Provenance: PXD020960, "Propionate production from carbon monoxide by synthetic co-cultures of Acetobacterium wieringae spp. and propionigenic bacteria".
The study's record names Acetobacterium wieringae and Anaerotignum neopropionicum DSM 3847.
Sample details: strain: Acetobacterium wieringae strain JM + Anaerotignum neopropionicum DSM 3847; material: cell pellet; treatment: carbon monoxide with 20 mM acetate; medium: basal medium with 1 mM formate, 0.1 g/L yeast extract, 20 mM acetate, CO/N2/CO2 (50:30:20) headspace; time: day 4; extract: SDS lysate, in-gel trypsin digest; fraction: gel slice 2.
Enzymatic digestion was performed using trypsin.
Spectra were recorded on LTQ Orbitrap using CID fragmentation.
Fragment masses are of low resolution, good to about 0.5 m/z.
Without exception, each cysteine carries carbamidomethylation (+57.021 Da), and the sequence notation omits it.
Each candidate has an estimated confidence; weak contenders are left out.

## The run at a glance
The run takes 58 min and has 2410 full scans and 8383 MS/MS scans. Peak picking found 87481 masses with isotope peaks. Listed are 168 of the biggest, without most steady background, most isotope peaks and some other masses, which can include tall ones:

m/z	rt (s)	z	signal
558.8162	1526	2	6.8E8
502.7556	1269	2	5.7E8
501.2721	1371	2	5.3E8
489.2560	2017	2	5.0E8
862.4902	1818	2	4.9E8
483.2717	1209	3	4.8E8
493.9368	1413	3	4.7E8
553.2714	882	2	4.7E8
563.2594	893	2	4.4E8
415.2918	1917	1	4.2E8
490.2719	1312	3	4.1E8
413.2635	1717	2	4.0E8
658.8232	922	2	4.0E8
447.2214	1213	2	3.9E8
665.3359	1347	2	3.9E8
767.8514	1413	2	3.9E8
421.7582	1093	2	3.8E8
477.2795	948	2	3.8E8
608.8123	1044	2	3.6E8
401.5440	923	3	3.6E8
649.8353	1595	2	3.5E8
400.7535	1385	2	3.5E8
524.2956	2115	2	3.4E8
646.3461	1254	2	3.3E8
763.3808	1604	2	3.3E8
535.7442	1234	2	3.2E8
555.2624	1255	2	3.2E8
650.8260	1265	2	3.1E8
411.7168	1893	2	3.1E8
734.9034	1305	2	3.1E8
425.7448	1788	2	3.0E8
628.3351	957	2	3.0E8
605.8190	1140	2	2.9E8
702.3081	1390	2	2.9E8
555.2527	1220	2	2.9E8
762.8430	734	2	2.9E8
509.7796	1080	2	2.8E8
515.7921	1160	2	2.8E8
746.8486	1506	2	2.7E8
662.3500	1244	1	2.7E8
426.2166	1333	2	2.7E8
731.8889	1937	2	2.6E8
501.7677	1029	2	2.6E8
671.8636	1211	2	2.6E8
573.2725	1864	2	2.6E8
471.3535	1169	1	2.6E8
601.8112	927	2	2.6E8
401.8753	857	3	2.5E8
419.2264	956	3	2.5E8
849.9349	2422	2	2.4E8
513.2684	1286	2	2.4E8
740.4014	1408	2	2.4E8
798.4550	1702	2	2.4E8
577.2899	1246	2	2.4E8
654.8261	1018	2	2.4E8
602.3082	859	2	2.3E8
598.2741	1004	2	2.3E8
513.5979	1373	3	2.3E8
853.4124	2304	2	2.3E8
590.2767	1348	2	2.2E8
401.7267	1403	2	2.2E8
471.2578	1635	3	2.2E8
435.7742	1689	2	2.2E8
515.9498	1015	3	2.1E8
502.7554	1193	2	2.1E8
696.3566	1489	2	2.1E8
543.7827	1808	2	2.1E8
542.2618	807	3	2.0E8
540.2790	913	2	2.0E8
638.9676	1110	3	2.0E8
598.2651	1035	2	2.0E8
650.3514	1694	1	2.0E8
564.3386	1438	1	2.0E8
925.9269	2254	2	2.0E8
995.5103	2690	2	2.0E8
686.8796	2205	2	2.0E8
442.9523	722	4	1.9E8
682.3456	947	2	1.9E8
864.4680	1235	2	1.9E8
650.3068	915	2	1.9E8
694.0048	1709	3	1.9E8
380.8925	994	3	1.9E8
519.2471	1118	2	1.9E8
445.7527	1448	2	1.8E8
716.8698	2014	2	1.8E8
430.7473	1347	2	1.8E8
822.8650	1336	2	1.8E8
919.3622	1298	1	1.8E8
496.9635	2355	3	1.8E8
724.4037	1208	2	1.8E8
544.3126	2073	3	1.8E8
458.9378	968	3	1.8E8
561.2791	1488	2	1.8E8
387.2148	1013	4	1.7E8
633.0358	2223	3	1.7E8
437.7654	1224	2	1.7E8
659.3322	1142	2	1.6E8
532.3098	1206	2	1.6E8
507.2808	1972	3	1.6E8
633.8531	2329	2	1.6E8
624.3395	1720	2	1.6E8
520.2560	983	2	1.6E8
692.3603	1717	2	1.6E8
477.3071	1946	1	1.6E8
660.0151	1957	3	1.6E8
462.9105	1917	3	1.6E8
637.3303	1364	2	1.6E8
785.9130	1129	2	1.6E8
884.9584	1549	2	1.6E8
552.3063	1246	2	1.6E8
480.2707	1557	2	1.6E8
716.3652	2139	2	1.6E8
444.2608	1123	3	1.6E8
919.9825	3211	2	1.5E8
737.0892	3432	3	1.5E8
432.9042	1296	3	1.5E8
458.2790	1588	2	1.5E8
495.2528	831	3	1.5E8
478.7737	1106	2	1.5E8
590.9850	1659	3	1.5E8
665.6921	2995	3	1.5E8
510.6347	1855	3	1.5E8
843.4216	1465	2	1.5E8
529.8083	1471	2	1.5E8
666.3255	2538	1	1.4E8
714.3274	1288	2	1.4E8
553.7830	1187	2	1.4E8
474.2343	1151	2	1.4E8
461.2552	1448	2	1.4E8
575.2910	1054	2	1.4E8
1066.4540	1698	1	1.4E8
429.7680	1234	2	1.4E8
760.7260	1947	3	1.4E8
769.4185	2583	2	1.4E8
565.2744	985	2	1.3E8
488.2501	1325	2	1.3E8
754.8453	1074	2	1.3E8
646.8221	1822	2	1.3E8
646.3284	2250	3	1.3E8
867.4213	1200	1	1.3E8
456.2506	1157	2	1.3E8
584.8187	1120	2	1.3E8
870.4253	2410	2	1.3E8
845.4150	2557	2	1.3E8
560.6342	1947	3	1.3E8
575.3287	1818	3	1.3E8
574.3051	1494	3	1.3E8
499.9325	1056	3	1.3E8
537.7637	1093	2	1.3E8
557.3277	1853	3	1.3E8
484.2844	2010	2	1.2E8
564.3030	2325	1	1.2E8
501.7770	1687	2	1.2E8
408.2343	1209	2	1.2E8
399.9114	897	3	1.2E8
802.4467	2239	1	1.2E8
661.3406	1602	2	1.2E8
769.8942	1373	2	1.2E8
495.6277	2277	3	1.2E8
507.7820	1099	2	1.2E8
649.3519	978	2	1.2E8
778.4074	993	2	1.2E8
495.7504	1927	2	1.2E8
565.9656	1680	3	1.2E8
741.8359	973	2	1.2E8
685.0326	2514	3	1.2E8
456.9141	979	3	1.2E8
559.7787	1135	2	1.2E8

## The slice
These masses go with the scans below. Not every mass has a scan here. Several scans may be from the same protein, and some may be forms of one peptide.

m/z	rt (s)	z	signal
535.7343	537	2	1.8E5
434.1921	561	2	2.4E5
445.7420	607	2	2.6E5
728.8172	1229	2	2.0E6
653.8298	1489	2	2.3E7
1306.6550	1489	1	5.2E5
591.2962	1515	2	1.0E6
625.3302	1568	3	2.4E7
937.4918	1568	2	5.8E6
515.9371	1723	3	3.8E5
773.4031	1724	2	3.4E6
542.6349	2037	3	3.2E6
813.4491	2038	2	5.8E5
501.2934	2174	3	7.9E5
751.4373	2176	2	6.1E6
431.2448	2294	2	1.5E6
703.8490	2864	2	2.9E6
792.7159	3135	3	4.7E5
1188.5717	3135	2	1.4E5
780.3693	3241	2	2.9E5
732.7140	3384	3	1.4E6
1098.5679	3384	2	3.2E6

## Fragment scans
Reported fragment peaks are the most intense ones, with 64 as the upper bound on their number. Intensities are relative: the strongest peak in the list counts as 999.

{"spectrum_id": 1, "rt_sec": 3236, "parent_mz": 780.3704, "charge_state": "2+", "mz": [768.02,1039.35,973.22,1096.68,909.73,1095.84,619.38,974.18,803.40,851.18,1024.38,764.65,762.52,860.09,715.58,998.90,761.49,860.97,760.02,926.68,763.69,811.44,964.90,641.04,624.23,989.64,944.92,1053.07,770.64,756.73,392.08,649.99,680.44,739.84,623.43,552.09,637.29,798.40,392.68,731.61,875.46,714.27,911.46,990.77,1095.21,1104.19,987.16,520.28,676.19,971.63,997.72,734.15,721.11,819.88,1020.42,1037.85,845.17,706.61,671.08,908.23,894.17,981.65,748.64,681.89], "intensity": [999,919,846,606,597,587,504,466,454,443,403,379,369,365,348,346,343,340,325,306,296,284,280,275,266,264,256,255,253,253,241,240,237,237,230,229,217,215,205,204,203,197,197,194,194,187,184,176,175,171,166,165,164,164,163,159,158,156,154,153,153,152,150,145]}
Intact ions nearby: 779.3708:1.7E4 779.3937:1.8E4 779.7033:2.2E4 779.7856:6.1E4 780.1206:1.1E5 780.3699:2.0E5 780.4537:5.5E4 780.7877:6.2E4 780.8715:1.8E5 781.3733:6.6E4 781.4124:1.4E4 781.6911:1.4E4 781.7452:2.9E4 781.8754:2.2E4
Sequences that fit: no peptide assigned

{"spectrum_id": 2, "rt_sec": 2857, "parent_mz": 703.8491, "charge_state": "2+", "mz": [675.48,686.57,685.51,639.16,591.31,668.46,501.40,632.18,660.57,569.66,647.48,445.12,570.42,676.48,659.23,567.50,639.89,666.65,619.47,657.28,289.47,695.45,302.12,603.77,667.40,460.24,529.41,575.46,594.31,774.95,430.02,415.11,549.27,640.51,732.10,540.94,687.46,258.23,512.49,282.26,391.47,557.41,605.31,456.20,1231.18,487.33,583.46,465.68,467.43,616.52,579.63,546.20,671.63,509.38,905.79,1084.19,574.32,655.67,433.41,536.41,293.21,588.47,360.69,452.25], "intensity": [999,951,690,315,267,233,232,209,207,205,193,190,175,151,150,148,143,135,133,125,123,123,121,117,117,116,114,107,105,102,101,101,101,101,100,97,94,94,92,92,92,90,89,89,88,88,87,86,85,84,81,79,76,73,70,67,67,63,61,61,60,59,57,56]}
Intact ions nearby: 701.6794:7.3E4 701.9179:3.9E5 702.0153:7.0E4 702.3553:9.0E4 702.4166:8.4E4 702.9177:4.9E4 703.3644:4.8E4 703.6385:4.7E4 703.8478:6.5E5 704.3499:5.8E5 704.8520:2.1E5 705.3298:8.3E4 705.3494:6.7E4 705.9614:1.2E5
Sequences that fit: no peptide assigned

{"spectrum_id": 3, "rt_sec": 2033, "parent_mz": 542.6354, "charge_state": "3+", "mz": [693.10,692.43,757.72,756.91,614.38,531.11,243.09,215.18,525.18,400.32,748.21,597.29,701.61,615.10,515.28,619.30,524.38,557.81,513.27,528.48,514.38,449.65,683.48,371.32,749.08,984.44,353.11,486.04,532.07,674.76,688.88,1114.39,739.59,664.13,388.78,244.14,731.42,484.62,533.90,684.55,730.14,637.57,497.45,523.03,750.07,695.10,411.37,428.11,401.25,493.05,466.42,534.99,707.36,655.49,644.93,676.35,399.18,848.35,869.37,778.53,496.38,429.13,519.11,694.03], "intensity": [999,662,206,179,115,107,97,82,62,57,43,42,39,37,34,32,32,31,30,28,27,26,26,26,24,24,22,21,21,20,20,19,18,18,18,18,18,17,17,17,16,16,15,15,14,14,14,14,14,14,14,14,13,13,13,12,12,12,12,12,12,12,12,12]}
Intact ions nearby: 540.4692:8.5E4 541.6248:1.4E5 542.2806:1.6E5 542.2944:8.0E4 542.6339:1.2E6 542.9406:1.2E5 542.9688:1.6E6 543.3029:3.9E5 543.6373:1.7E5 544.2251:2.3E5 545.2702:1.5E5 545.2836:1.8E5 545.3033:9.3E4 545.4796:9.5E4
Sequences that fit:
1. IEGVLHEFSTIPGVK, probability 0.99
Matched peaks: 400.32 -> y4; 513.27 -> y5; 701.61 -> y7; 692.43 -> y13++; 756.91 -> y14++; 243.09 -> b2; 597.29 -> y6-NH3; 215.18 -> a2; 614.38 -> y6 or y11++; 401.25 -> y4 13C

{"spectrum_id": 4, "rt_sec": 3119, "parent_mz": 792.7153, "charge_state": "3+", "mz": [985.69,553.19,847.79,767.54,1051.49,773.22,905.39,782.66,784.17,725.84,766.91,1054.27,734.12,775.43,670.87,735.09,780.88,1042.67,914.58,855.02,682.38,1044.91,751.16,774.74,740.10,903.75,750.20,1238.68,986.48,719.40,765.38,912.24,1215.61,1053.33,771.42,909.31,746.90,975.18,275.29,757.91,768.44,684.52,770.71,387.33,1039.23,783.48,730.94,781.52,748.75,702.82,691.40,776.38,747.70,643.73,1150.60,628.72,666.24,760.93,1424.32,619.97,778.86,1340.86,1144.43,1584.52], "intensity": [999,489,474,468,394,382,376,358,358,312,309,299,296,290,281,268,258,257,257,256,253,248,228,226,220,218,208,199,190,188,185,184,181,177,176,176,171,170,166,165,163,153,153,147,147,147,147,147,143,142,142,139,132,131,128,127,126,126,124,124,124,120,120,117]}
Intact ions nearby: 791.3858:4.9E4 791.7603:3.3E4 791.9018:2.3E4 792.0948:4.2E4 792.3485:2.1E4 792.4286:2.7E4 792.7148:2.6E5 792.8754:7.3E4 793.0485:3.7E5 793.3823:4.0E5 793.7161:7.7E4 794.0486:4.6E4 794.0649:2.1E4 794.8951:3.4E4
Sequences that fit:
1. ASIYNAM(ox)PM(ox)AGIDTLIEFMQK, probability 0.90
Matched peaks: 275.29 -> y2; 553.19 -> y4; 682.38 -> y5; 914.58 -> y16++; 1053.33 -> y18++; 767.54 -> b7; 684.52 -> b13++; 847.79 -> b16++; 985.69 -> b18++; 1051.49 -> b19++; 905.39 -> y16-H2O++; 750.20 -> b7-NH3; 725.84 -> b14-H2O++; 782.66 -> b15-H2O++; 1042.67 -> b19-H2O++; 768.44 -> b7 13C

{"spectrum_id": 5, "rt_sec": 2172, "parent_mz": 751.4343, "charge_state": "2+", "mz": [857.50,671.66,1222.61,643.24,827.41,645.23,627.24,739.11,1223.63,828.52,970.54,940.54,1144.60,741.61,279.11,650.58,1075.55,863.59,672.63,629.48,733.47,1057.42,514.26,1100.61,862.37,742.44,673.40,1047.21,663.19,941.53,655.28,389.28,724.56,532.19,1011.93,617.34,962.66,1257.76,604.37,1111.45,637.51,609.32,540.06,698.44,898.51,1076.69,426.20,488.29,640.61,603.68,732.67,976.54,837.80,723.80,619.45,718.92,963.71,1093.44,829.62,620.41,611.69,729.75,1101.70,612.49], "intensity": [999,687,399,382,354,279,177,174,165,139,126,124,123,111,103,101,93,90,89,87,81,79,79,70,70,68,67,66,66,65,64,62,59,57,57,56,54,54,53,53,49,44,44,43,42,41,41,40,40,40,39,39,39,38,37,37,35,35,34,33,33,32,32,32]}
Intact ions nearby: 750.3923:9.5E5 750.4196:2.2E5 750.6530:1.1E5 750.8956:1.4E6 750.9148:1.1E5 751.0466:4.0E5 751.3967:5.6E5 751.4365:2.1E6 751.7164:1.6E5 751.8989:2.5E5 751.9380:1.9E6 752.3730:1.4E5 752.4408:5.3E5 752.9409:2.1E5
Sequences that fit:
1. IMLSSLPGVAVTSVK, probability 0.99
Matched peaks: 604.37 -> y6; 857.50 -> y9; 970.54 -> y10; 1144.60 -> y12; 1257.76 -> y13; 629.48 -> y13++; 532.19 -> b5; 645.23 -> b6; 898.51 -> b9; 514.26 -> b5-H2O; 627.24 -> b6-H2O; 617.34 -> a6

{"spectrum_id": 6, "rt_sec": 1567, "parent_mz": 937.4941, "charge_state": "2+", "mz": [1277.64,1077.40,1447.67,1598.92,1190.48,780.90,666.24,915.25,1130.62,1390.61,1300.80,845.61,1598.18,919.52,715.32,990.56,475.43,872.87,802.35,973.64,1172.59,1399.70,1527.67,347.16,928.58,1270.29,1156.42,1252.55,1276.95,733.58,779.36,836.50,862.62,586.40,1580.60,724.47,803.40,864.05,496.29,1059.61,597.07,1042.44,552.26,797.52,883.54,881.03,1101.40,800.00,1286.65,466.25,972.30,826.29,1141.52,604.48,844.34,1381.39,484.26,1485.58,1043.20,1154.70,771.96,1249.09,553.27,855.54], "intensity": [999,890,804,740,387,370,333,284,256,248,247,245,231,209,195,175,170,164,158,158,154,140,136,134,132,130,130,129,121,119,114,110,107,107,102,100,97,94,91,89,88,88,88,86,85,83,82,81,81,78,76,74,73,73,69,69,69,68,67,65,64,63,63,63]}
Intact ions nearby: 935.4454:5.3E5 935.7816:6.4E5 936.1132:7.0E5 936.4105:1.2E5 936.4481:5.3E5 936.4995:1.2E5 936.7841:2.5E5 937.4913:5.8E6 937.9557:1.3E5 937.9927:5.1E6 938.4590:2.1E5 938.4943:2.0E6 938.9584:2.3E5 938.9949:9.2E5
Sequences that fit:
1. LAEIGLSLSQEEEKAKE, probability 0.99
Matched peaks: 347.16 -> y3; 475.43 -> y4; 604.48 -> y5; 733.58 -> y6; 862.62 -> y7; 990.56 -> y8; 1077.40 -> y9; 1190.48 -> y10; 1277.64 -> y11; 1390.61 -> y12; 1447.67 -> y13; 724.47 -> y13++; 780.90 -> y14++; 845.61 -> y15++; 881.03 -> y16++; 484.26 -> b5; 797.52 -> b8; 1141.52 -> b11; 1399.70 -> b13; 1527.67 -> b14; 1598.92 -> b15; 800.00 -> b15++; 864.05 -> b16++; 844.34 -> y7-H2O; 972.30 -> y8-H2O; 1172.59 -> y10-H2O; 771.96 -> y14-H2O++; 466.25 -> b5-H2O; 666.24 -> b7-H2O; 779.36 -> b8-H2O; 1252.55 -> b12-H2O; 715.32 -> y6-H2O or y13-H2O++; 928.58 -> parent-H2O++

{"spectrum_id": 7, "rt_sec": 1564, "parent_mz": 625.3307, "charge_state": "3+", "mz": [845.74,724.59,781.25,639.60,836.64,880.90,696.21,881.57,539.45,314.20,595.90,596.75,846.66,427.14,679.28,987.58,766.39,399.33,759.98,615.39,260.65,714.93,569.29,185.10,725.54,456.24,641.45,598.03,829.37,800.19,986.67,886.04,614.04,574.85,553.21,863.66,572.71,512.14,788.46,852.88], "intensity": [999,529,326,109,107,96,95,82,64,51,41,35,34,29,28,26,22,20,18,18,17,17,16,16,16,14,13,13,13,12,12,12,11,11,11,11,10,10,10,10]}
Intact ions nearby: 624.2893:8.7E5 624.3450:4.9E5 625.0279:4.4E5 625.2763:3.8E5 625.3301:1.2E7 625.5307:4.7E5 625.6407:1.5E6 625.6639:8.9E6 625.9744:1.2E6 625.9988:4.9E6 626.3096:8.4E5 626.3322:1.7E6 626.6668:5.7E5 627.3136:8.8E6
Same neutral mass as scan 6, at another charge and at about the same time. Recurring here: scan 6's y13++, y14++, y15++ and y16++.
Sequences that fit:
1. LAEIGLSLSQEEEKAKE, probability 0.99
Matched peaks: 539.45 -> y9++; 595.90 -> y10++; 639.60 -> y11++; 696.21 -> y12++; 724.59 -> y13++; 781.25 -> y14++; 845.74 -> y15++; 880.90 -> y16++; 314.20 -> b3; 427.14 -> b4; 836.64 -> y15-H2O++

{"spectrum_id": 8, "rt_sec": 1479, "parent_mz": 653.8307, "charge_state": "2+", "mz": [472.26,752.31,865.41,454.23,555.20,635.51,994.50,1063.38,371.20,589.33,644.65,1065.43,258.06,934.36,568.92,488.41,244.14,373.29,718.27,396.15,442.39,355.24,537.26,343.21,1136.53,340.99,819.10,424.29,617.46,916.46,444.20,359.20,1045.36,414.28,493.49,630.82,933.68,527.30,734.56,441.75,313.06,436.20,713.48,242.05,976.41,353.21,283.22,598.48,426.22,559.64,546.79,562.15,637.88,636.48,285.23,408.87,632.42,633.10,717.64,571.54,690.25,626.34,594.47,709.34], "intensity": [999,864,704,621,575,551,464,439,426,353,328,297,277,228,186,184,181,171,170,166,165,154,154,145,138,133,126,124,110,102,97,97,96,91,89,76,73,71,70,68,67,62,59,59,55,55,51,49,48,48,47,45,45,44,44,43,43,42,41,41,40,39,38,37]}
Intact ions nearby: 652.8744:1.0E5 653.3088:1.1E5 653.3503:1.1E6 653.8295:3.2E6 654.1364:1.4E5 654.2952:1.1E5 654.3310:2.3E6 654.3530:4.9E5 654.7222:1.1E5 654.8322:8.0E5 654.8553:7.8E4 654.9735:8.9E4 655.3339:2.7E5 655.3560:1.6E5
Sequences that fit:
1. GLAAEIYTDEPK, probability 0.99
Matched peaks: 244.14 -> y2; 373.29 -> y3; 488.41 -> y4; 589.33 -> y5; 752.31 -> y6; 865.41 -> y7; 994.50 -> y8; 1065.43 -> y9; 1136.53 -> y10; 568.92 -> y10++; 242.05 -> b3; 313.06 -> b4; 442.39 -> b5; 555.20 -> b6; 718.27 -> b7; 934.36 -> b9; 1063.38 -> b10; 355.24 -> y3-H2O; 976.41 -> y8-H2O; 424.29 -> b5-H2O; 537.26 -> b6-H2O; 916.46 -> b9-H2O; 1045.36 -> b10-H2O; 285.23 -> a4; 414.28 -> a5; 527.30 -> a6; 644.65 -> parent-H2O++

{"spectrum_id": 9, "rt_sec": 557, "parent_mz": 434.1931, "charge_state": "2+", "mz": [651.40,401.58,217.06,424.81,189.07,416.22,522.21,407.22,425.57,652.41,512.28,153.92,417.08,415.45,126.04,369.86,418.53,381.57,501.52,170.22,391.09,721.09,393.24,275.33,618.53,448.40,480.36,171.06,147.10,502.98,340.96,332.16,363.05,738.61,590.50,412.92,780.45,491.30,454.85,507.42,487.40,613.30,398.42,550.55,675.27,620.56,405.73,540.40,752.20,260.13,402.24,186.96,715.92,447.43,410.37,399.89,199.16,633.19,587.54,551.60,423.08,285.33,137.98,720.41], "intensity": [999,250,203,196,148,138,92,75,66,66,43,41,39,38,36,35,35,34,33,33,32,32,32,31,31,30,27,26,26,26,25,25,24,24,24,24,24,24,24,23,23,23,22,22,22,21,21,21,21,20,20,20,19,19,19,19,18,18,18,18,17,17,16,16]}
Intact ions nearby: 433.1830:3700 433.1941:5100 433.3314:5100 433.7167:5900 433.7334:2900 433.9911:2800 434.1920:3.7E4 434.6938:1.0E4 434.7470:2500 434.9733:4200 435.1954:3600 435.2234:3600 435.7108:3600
Sequences that fit:
1. SEEDM(ox)IK, probability 0.99
Matched peaks: 147.10 -> y1; 260.13 -> y2; 407.22 -> y3; 522.21 -> y4; 651.40 -> y5; 217.06 -> b2; 189.07 -> a2; 652.41 -> y5 13C

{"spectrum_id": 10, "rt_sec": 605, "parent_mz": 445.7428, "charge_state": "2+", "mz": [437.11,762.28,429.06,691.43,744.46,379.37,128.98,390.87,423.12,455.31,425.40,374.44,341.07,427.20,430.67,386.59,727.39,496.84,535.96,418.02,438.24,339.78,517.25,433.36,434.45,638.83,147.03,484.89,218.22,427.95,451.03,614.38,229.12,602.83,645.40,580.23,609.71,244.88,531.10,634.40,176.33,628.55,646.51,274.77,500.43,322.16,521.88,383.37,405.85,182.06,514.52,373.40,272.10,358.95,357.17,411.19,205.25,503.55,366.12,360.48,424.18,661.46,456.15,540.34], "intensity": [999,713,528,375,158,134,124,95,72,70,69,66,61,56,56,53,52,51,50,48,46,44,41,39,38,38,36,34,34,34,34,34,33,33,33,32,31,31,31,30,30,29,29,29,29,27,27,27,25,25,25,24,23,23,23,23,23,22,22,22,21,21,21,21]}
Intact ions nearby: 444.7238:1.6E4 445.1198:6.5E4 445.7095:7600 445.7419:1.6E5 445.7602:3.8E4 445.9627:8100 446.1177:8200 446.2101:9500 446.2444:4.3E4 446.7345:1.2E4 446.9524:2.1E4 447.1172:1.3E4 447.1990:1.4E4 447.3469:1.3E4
Sequences that fit:
1. KAGMENLK, probability 0.99
Matched peaks: 374.44 -> y3; 634.40 -> y5; 691.43 -> y6; 762.28 -> y7; 517.25 -> b5; 744.46 -> b7; 128.98 -> y1-H2O; 614.38 -> b6-NH3; 727.39 -> b7-NH3; 437.11 -> parent-H2O++

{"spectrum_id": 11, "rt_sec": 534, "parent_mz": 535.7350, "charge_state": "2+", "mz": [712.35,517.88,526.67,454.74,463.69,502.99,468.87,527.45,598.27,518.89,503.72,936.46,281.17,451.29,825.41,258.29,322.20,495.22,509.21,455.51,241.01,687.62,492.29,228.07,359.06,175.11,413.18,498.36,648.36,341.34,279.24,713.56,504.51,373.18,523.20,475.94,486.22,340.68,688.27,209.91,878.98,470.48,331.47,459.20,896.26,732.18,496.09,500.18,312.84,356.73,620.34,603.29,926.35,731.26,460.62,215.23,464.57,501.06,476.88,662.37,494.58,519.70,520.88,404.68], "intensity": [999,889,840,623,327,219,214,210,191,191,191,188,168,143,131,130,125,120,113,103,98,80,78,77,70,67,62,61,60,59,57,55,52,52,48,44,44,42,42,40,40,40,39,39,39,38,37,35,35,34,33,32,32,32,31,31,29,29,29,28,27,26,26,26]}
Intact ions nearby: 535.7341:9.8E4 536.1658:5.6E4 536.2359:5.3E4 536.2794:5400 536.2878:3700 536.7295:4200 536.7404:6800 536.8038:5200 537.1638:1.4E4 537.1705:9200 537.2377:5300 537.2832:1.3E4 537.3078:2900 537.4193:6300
Sequences that fit:
1. GSTLNM(ox)EM(ox)R, probability 0.99
Matched peaks: 175.11 -> y1; 322.20 -> y2; 451.29 -> y3; 598.27 -> y4; 712.35 -> y5; 356.73 -> y5++; 825.41 -> y6; 413.18 -> y6++; 926.35 -> y7; 463.69 -> y7++; 620.34 -> b6; 454.74 -> y7-H2O++; 228.07 -> b3-H2O; 603.29 -> b6-NH3; 731.26 -> b7-H2O; 526.67 -> parent-H2O++

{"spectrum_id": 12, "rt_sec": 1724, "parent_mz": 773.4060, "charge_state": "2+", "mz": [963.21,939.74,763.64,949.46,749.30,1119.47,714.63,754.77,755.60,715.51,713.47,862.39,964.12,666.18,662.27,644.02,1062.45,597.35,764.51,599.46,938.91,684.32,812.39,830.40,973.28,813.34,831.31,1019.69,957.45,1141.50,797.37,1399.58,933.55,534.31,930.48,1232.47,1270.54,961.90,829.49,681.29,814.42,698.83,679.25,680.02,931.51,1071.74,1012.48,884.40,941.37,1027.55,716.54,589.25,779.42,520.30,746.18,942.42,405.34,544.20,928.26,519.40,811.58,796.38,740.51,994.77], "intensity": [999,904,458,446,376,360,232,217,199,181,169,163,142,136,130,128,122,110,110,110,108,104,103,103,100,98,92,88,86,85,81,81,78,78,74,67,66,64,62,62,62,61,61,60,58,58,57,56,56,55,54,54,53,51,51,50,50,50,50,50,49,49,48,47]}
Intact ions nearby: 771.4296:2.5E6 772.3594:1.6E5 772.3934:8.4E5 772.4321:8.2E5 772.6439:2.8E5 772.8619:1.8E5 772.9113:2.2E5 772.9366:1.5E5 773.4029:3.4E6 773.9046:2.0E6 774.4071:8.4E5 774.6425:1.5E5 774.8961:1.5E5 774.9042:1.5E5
Compared with scan 6, the neutral mass is about 328.18 Da lighter. Recurring here: that scan's b8, b11 and b13. Shifted by that mass: scan 6's b15 to 1270.54 (b12 here), y7 to 534.31 (y4 here), y8 to 662.27 (y5 here), y9 to 749.30 (y6 here), y10 to 862.39 (y7 here).
Sequences that fit:
1. LAEIGLSLSQEEEK, probability 0.99
Matched peaks: 534.31 -> y4; 662.27 -> y5; 749.30 -> y6; 862.39 -> y7; 949.46 -> y8; 1062.45 -> y9; 1119.47 -> y10; 1232.47 -> y11; 681.29 -> y12++; 597.35 -> b6; 684.32 -> b7; 797.37 -> b8; 884.40 -> b9; 1012.48 -> b10; 1141.50 -> b11; 1270.54 -> b12; 1399.58 -> b13; 779.42 -> b8-H2O

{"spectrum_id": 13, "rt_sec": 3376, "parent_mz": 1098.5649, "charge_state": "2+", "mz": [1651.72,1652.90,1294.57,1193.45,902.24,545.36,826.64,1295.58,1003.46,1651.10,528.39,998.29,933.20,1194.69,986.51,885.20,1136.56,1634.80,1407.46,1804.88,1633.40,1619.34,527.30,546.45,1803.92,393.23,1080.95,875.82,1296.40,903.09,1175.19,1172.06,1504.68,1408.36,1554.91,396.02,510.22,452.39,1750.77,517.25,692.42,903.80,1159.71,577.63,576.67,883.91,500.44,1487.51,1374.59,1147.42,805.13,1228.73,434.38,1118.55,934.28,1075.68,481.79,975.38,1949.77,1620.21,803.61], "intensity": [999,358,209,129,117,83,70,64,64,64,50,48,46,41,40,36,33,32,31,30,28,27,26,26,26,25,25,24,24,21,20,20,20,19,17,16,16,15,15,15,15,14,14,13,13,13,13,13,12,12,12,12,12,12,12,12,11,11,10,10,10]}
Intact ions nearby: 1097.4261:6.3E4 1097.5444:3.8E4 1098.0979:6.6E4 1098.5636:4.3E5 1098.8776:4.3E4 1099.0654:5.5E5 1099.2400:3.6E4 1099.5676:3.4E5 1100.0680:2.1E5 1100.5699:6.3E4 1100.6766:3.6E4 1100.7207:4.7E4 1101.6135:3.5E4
Sequences that fit:
1. SLMNVPFITGSDELDALFVK, probability 0.99
Matched peaks: 393.23 -> y3; 1136.56 -> y10; 1193.45 -> y11; 1294.57 -> y12; 1407.46 -> y13; 1651.72 -> y15; 826.64 -> y15++; 875.82 -> y16++; 933.20 -> y17++; 998.29 -> y18++; 545.36 -> b5; 902.24 -> b8; 1003.46 -> b9; 1504.68 -> b14; 1803.92 -> b17; 1634.80 -> y15-NH3; 527.30 -> b5-H2O; 528.39 -> b5-NH3; 885.20 -> b8-NH3; 986.51 -> b9-NH3; 546.45 -> b5 13C; 903.09 -> b8 13C; 1295.58 -> y12 13C; 1408.36 -> y13 13C; 1652.90 -> y15 13C; 1804.88 -> b17 13C

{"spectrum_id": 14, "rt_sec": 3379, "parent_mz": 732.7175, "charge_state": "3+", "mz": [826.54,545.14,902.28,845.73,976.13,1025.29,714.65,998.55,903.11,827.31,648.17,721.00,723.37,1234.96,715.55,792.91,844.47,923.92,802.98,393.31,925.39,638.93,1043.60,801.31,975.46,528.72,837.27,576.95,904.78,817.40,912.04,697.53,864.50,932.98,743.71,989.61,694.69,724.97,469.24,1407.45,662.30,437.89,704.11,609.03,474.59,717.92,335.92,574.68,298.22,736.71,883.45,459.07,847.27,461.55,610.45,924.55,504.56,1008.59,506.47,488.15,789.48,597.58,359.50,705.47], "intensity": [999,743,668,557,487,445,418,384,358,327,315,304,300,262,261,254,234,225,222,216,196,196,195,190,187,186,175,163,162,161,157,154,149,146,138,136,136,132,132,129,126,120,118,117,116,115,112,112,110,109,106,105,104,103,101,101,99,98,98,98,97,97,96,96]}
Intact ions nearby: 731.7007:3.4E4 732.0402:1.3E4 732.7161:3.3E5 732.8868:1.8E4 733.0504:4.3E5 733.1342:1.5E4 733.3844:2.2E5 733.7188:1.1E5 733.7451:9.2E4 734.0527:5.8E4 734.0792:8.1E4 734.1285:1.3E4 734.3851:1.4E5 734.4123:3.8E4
The same neutral mass as scan 13, in a different charge state and at about the same time. The peaks in common include scan 13's b5, y3, y13, y15++, y17++ and y18++.
Sequences that fit:
1. SLMNVPFITGSDELDALFVK, probability 0.90
Matched peaks: 393.31 -> y3; 506.47 -> y4; 597.58 -> y11++; 648.17 -> y12++; 1407.45 -> y13; 826.54 -> y15++; 932.98 -> y17++; 998.55 -> y18++; 545.14 -> b5; 789.48 -> b7; 574.68 -> b11++; 845.73 -> b16++; 976.13 -> b18++; 1025.29 -> b19++; 488.15 -> y4-H2O; 801.31 -> b15-H2O++; 902.28 -> b8 or b17++

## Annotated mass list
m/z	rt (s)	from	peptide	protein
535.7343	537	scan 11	GSTLNM(ox)EM(ox)R	rpoA
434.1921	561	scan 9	SEEDM(ox)IK	rpoA
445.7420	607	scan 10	KAGMENLK	serC
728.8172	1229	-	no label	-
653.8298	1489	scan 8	GLAAEIYTDEPK	rpoA
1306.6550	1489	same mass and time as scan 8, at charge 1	GLAAEIYTDEPK	rpoA
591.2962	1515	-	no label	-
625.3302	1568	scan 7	LAEIGLSLSQEEEKAKE	rpoA
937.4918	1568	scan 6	LAEIGLSLSQEEEKAKE	rpoA
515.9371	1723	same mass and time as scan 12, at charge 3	LAEIGLSLSQEEEK	rpoA
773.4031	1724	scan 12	LAEIGLSLSQEEEK	rpoA
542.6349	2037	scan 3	IEGVLHEFSTIPGVK	rpoA
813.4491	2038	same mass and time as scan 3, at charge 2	IEGVLHEFSTIPGVK	rpoA
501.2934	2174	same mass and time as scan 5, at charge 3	IMLSSLPGVAVTSVK	rpoA
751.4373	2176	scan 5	IMLSSLPGVAVTSVK	rpoA
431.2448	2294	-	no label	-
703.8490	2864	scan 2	no label	-
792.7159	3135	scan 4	ASIYNAM(ox)PM(ox)AGIDTLIEFMQK	serC
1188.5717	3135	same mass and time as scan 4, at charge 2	ASIYNAM(ox)PM(ox)AGIDTLIEFMQK	serC
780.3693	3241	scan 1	no label	-
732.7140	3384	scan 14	SLMNVPFITGSDELDALFVK	serC
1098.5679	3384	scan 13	SLMNVPFITGSDELDALFVK	serC

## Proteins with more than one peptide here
- Scans 3, 5, 6, 7, 8, 9, 11 and 12: 7 peptides of DNA-directed RNA polymerase subunit alpha (rpoA, A0A1F2PLK1). These scans cover residues 43-72, 84-95, 133-141, 281-287 and 303-319 of its 319 residues.
- Scans 4, 10, 13 and 14: 3 peptides of Phosphoserine aminotransferase (serC, A0A5D0WNC9). These scans cover residues 296-315, 319-326 and 336-356 of its 362 residues.